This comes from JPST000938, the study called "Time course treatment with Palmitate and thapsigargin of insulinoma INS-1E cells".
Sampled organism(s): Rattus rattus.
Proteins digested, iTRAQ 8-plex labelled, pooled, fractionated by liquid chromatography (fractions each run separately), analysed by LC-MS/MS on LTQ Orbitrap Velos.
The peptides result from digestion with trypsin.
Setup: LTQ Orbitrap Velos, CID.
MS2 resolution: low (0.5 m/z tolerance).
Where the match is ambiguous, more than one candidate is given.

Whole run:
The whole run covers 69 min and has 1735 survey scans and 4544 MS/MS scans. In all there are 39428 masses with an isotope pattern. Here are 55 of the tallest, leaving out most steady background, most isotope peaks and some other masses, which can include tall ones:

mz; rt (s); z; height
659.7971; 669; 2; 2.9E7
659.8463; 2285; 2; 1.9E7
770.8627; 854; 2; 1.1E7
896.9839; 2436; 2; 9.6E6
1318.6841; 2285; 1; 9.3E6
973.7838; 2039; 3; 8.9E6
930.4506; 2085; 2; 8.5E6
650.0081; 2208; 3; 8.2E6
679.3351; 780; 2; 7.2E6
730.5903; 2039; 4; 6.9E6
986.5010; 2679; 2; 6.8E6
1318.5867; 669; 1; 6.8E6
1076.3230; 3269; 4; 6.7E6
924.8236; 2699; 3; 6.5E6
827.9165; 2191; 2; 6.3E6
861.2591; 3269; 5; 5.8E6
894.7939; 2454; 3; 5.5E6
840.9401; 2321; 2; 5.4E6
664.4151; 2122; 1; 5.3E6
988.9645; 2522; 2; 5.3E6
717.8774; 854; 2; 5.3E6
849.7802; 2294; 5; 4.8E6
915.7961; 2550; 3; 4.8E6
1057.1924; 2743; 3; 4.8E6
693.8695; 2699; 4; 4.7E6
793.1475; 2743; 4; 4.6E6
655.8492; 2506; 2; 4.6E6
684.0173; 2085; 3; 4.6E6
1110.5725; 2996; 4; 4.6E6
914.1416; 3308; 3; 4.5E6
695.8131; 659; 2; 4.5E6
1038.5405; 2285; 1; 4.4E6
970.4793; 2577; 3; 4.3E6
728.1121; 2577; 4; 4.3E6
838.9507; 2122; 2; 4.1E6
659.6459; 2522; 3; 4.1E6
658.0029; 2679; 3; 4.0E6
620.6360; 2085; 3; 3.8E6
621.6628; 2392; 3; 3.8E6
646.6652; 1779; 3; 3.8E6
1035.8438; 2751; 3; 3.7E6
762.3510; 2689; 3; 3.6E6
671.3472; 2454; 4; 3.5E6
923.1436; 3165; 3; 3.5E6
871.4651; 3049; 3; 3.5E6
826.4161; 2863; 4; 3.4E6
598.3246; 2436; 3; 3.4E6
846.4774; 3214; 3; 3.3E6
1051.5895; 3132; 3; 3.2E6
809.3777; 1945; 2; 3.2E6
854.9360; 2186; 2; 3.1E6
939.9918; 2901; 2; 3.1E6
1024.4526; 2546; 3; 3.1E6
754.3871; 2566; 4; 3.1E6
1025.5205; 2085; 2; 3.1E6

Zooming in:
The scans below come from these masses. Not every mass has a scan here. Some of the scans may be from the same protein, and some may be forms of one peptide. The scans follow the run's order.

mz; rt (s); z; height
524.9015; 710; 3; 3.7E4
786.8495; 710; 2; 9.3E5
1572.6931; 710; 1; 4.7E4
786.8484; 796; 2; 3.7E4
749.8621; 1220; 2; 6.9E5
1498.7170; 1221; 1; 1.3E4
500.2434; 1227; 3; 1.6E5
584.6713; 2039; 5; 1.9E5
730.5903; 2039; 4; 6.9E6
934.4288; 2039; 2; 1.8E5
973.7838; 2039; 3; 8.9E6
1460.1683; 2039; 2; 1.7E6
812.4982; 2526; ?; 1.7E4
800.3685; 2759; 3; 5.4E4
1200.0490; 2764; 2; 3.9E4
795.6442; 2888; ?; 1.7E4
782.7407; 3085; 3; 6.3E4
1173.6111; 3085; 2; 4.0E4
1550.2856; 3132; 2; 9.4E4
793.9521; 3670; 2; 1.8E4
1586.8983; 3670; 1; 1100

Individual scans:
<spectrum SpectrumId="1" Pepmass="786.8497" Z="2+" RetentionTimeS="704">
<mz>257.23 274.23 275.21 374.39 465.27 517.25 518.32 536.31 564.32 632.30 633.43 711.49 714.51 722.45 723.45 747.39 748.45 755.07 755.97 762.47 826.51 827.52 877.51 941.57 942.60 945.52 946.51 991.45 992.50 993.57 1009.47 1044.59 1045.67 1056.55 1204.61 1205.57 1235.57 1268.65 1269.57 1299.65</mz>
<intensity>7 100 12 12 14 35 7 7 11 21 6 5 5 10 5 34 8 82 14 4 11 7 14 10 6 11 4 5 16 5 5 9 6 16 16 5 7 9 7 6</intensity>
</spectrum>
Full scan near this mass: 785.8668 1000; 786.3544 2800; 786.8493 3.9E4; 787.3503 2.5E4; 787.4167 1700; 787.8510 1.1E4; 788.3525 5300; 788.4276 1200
Proposed peptide: (+304.21)-C(+57.02)VM(+15.99)DDDNEVR - 0.99
Protein: Coatomer subunit gamma-1 (Copg1, Q4AEF8, Rattus norvegicus)
Peak annotations: 257.23 y2-NH3; 274.23 y2; 374.39 y6 2+; 465.27 b1; 517.25 y4; 518.32 y4 isotope; 536.31 a2; 564.32 b2; 632.30 y5; 633.43 y5 isotope; 711.49 b3; 747.39 y6; 748.45 y6 isotope; 826.51 b4; 827.52 b4 isotope; 941.57 b5; 942.60 b5 isotope; 991.45 y8-H2O; 992.50 y8-NH3; 993.57 y8-NH3 isotope; 1009.47 y8; 1056.55 b6; 1299.65 b8

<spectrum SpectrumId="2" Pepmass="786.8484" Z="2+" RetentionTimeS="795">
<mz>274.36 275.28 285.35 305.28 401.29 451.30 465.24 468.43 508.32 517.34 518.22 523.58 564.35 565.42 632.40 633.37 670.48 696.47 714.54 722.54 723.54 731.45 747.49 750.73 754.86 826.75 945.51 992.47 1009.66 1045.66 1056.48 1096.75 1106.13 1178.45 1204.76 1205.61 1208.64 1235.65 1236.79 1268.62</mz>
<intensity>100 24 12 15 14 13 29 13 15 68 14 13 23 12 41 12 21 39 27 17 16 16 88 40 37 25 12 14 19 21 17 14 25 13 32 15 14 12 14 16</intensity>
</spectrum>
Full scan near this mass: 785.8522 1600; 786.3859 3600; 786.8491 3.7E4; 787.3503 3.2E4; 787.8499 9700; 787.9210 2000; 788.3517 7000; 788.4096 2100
Same precursor as scan 1, but 2 min later. Recurring here: scan 1's b1, b2, b6, y2, y4, y5, y6 and y8.
Proposed peptide: (+304.21)-C(+57.02)VM(+15.99)DDDNEVR - 0.99
Protein: Coatomer subunit gamma-1 (Copg1, Q4AEF8, Rattus norvegicus)
Peak annotations: 274.36 y2; 465.24 b1; 517.34 y4; 518.22 y4 isotope; 564.35 b2; 632.40 y5; 633.37 y5 isotope; 747.49 y6; 992.47 y8-NH3; 1009.66 y8; 1056.48 b6

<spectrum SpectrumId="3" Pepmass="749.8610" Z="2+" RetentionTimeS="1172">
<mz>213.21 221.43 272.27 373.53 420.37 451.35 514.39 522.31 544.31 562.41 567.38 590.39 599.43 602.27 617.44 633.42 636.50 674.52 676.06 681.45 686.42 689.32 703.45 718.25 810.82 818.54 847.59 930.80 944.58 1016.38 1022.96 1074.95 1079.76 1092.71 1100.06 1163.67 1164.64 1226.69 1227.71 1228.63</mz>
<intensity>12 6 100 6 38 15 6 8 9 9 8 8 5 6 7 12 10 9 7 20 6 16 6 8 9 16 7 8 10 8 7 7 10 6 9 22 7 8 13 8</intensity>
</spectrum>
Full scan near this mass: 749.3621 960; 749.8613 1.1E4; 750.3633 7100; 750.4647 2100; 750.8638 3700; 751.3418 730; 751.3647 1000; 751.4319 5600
Proposed peptide: (+304.21)-DVAIDM(+15.99)M(+15.99)DPR - 0.99
Protein: Syntaxin-5 (Stx5, Q08851, Rattus norvegicus)
Peak annotations: 272.27 y2; 420.37 b1; 562.41 a3; 590.39 b3; 681.45 y5; 703.45 b4; 818.54 b5; 1079.76 y9; 1227.71 b8; 1228.63 b8 isotope

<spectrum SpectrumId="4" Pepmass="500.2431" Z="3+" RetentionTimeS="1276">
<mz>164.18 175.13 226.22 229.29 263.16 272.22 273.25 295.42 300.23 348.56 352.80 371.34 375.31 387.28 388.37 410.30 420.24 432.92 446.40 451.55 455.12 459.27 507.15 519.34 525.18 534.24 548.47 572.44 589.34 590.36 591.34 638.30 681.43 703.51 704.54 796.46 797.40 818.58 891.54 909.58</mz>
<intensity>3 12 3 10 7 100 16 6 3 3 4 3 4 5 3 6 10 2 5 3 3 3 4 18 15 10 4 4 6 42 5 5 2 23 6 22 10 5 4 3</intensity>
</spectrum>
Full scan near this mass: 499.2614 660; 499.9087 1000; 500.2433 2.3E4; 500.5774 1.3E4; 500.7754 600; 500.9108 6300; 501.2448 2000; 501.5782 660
The same neutral mass as scan 3, in a different charge state, but 2 min later. Shared peaks include that scan's b1, b3, b4, b5, y2 and y5.
Proposed peptide: (+304.21)-DVAIDM(+15.99)M(+15.99)DPR - 0.99
Protein: Syntaxin-5 (Stx5, Q08851, Rattus norvegicus)
Peak annotations: 175.13 y1; 272.22 y2; 387.28 y3; 420.24 b1; 519.34 b2; 534.24 y4; 572.44 b3-H2O; 590.36 b3; 591.34 b3 isotope; 681.43 y5; 703.51 b4; 704.54 b4 isotope; 796.46 y6; 797.40 y6 isotope; 818.58 b5

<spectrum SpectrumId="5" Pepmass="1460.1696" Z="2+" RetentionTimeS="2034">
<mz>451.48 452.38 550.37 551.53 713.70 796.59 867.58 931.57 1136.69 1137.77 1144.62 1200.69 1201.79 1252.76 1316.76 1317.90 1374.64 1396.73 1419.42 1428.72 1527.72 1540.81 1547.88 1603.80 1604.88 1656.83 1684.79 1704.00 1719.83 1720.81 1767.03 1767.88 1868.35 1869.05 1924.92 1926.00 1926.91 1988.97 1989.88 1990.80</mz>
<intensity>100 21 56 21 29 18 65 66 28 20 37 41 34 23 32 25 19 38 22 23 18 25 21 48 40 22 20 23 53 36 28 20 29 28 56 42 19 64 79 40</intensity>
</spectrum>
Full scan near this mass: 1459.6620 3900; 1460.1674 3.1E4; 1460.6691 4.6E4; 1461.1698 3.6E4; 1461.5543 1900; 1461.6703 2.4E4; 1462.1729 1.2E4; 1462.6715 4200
Proposed peptide: (+42.01)-M(+15.99)DGEEK(+304.21)TYGGC(+57.02)EGPDAM(+15.99)YVK(+304.21) - 0.90
Protein: Elongin-C (Eloc, P83941, Rattus norvegicus)
Peak annotations: 451.48 y1; 452.38 y1 isotope; 550.37 y2; 551.53 y2 isotope; 713.70 y3; 931.57 y5; 1136.69 b7-NH3; 1137.77 b7-NH3 isotope; 1200.69 y8; 1201.79 y8 isotope; 1316.76 b8; 1317.90 b8 isotope; 1603.80 y12; 1604.88 y12 isotope; 1719.83 b12; 1720.81 b12 isotope; 1767.03 y13; 1767.88 y13 isotope; 1988.97 b15; 1989.88 b15 isotope

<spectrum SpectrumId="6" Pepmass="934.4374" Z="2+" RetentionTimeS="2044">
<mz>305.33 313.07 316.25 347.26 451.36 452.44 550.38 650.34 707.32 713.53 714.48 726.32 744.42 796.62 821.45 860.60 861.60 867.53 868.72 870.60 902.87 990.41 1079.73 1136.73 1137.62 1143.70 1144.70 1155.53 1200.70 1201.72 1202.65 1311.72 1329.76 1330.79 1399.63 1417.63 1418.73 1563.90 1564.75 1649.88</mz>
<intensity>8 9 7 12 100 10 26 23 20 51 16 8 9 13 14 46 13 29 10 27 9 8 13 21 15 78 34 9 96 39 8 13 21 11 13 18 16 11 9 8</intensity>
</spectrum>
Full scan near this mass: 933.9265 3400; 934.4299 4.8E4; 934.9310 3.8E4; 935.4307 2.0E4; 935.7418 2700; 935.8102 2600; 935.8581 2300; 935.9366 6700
Relative to scan 5, the neutral mass is about 1051.46 Da lighter. Shared peaks include scan 5's y1, y2, y3 and y8.
Proposed peptide: TYGGC(+57.02)EGPDAM(+15.99)YVK(+304.21) - 0.90
Protein: Elongin-C (Eloc, P83941, Rattus norvegicus)
Peak annotations: 305.33 b3-NH3; 451.36 y1; 452.44 y1 isotope; 550.38 y2; 650.34 b6-H2O; 707.32 b7-H2O; 713.53 y3; 714.48 y3 isotope; 860.60 y4; 861.60 y4 isotope; 990.41 b10-H2O; 1143.70 y7; 1144.70 y7 isotope; 1155.53 b11; 1200.70 y8; 1201.72 y8 isotope; 1311.72 y9-H2O; 1329.76 y9; 1330.79 y9 isotope; 1399.63 b13-H2O; 1417.63 b13; 1418.73 b13 isotope

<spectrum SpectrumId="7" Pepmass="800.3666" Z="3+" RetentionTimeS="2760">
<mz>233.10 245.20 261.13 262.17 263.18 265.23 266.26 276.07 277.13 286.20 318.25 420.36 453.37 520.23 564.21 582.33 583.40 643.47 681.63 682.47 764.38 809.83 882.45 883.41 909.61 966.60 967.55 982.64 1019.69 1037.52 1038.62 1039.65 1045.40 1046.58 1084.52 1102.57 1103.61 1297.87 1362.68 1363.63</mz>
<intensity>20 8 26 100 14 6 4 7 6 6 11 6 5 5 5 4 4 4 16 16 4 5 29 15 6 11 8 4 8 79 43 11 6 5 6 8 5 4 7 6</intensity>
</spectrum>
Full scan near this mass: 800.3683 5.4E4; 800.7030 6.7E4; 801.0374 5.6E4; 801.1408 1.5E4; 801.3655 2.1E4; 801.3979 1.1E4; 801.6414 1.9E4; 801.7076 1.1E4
Proposed peptide: (+304.21)-DFNLDGAPYGYTPFC(+57.02)DSR - 0.99
Protein: UDP-glucose:glycoprotein glucosyltransferase 1 (Uggt1, Q9JLA3, Rattus norvegicus)
Peak annotations: 245.20 y2-NH3; 262.17 y2; 420.36 b1; 520.23 y4-NH3; 681.63 b3 or y11 2+; 764.38 y6-NH3; 809.83 b12 2+; 882.45 y7; 883.41 y7 isotope; 909.61 b5; 966.60 b6; 967.55 b6 isotope; 1019.69 b7-H2O; 1037.52 b7; 1038.62 b7 isotope; 1045.40 y8; 1084.52 y9-H2O; 1102.57 y9; 1103.61 y9 isotope; 1297.87 b9; 1362.68 y11; 1363.63 y11 isotope

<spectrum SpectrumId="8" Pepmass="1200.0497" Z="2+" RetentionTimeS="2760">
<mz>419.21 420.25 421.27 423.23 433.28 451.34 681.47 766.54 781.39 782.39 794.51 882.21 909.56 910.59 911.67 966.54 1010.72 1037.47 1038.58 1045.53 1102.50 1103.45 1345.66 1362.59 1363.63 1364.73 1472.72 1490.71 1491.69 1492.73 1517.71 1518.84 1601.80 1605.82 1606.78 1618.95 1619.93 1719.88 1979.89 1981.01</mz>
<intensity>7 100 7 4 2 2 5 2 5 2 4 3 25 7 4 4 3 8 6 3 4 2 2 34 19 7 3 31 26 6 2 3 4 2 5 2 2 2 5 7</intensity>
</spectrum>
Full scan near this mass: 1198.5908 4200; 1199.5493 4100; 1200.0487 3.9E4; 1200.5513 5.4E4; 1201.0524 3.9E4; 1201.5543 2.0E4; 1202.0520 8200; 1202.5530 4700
The same neutral mass as scan 7, at another charge and at about the same time. Shared peaks include that scan's b1, b5, b6, b7, y8, y9 and y11.
Proposed peptide: (+304.21)-DFNLDGAPYGYTPFC(+57.02)DSR - 0.99
Protein: UDP-glucose:glycoprotein glucosyltransferase 1 (Uggt1, Q9JLA3, Rattus norvegicus)
Peak annotations: 420.25 b1; 421.27 b1 isotope; 681.47 b3; 766.54 a4; 781.39 y6; 782.39 y6 isotope; 794.51 b4; 909.56 b5; 910.59 b5 isotope; 966.54 b6; 1037.47 b7; 1038.58 b7 isotope; 1045.53 y8; 1102.50 y9; 1103.45 y9 isotope; 1345.66 y11-NH3; 1362.59 y11; 1363.63 y11 isotope; 1472.72 y13-H2O; 1490.71 y13; 1491.69 y13 isotope; 1517.71 b11; 1601.80 b12-NH3; 1618.95 b12; 1619.93 b12 isotope; 1979.89 y17; 1981.01 y17 isotope

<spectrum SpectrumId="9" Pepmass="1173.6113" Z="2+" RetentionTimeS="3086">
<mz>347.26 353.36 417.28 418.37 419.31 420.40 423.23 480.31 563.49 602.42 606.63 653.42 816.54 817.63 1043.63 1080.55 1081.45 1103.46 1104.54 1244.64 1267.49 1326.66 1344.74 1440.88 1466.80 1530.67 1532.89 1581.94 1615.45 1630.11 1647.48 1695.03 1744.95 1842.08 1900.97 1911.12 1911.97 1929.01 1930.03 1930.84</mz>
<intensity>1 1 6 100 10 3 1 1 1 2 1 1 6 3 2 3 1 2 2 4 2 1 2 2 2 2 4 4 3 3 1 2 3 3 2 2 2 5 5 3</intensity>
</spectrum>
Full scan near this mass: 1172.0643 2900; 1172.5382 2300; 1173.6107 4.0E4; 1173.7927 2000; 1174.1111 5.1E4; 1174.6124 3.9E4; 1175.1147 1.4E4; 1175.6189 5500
Proposed peptide: (+304.21)-ISFDLAEYTADVDGVGTLR - 0.99
Protein: GDP-mannose 4,6 dehydratase (Gmds, F7FFK9, Rattus norvegicus)
Peak annotations: 418.37 b1; 419.31 b1 isotope; 602.42 y6; 816.54 y8; 817.63 y8 isotope; 1080.55 b7; 1081.45 b7 isotope; 1344.74 b9; 1466.80 y14; 1744.95 b13; 1842.08 y17; 1929.01 y18

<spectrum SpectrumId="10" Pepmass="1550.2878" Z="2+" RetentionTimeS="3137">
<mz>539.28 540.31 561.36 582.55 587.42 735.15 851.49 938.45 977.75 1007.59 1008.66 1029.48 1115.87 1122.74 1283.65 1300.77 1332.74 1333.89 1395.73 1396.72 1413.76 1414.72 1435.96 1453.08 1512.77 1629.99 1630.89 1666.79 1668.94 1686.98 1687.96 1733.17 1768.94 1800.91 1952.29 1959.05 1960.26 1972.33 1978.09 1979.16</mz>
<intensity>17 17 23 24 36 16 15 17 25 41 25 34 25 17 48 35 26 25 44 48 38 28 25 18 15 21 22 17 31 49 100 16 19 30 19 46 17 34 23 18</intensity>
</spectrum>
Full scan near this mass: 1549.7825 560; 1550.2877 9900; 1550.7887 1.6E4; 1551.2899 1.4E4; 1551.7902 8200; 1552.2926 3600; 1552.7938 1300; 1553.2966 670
Proposed peptide: (+304.21)-SFSNEC(+57.02)LGTIGPVTPLDASDFALDIR - 0.90
Protein: Peptidylglycine alpha-amidating monooxygenase (Pam, P14925, Rattus norvegicus)
Peak annotations: 539.28 b2; 587.42 y5; 851.49 b5-H2O; 1007.59 y9; 1008.66 y9 isotope; 1029.48 b6; 1122.74 y10; 1283.65 b9-NH3; 1300.77 b9; 1332.74 y12; 1333.89 y12 isotope; 1395.73 b10-H2O; 1396.72 b10-NH3; 1413.76 b10; 1414.72 b10 isotope; 1629.99 y15; 1630.89 y15 isotope; 1666.79 b13; 1686.98 y16; 1978.09 b16; 1979.16 b16 isotope

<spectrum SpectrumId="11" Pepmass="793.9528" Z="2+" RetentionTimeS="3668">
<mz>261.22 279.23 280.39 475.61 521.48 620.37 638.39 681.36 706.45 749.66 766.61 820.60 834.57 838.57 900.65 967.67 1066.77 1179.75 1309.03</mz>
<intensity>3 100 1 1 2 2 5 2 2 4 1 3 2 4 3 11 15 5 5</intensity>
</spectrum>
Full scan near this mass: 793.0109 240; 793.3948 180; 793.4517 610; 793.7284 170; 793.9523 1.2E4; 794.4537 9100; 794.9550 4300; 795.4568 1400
Proposed peptide: (+304.21)-GLYSIEVLELF - 0.99
Protein: Nucleolar protein 11 (Nol11, A0A0G2K1A9, Rattus norvegicus)
Peak annotations: 261.22 y2-H2O; 279.23 y2; 521.48 y4; 638.39 b3; 749.66 y6; 820.60 b5-H2O; 838.57 b5; 967.67 b6; 1066.77 b7; 1179.75 b8; 1309.03 b9

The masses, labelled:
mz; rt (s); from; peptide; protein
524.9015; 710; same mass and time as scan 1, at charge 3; (+304.21)-C(+57.02)VM(+15.99)DDDNEVR; Copg1
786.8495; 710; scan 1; (+304.21)-C(+57.02)VM(+15.99)DDDNEVR; Copg1
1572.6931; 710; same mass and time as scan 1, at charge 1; (+304.21)-C(+57.02)VM(+15.99)DDDNEVR; Copg1
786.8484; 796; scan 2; (+304.21)-C(+57.02)VM(+15.99)DDDNEVR; Copg1
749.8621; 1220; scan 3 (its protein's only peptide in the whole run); (+304.21)-DVAIDM(+15.99)M(+15.99)DPR; Stx5 (rests on one peptide)
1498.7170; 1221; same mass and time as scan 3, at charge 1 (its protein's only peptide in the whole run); (+304.21)-DVAIDM(+15.99)M(+15.99)DPR; Stx5 (rests on one peptide)
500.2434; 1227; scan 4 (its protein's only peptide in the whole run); (+304.21)-DVAIDM(+15.99)M(+15.99)DPR; Stx5 (rests on one peptide)
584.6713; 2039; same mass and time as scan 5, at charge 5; (+42.01)-M(+15.99)DGEEK(+304.21)TYGGC(+57.02)EGPDAM(+15.99)YVK(+304.21); Eloc
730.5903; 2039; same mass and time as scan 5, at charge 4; (+42.01)-M(+15.99)DGEEK(+304.21)TYGGC(+57.02)EGPDAM(+15.99)YVK(+304.21); Eloc
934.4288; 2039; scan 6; TYGGC(+57.02)EGPDAM(+15.99)YVK(+304.21); Eloc
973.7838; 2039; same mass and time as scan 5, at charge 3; (+42.01)-M(+15.99)DGEEK(+304.21)TYGGC(+57.02)EGPDAM(+15.99)YVK(+304.21); Eloc
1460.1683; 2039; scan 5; (+42.01)-M(+15.99)DGEEK(+304.21)TYGGC(+57.02)EGPDAM(+15.99)YVK(+304.21); Eloc
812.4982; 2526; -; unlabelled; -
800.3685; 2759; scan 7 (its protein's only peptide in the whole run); (+304.21)-DFNLDGAPYGYTPFC(+57.02)DSR; Uggt1 (rests on one peptide)
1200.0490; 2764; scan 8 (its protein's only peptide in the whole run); (+304.21)-DFNLDGAPYGYTPFC(+57.02)DSR; Uggt1 (rests on one peptide)
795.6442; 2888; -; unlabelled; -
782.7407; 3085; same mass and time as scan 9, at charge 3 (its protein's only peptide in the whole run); (+304.21)-ISFDLAEYTADVDGVGTLR; Gmds (rests on one peptide)
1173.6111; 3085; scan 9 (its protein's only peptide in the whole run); (+304.21)-ISFDLAEYTADVDGVGTLR; Gmds (rests on one peptide)
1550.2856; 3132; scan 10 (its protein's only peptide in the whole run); (+304.21)-SFSNEC(+57.02)LGTIGPVTPLDASDFALDIR; Pam (rests on one peptide)
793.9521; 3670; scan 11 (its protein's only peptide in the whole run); (+304.21)-GLYSIEVLELF; Nol11 (rests on one peptide)
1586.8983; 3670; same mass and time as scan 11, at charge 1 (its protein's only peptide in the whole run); (+304.21)-GLYSIEVLELF; Nol11 (rests on one peptide)

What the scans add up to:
- Scans 5 and 6: 2 peptides of Elongin-C (Eloc, P83941, Rattus norvegicus). These scans cover residues 1-20 of its 112 residues.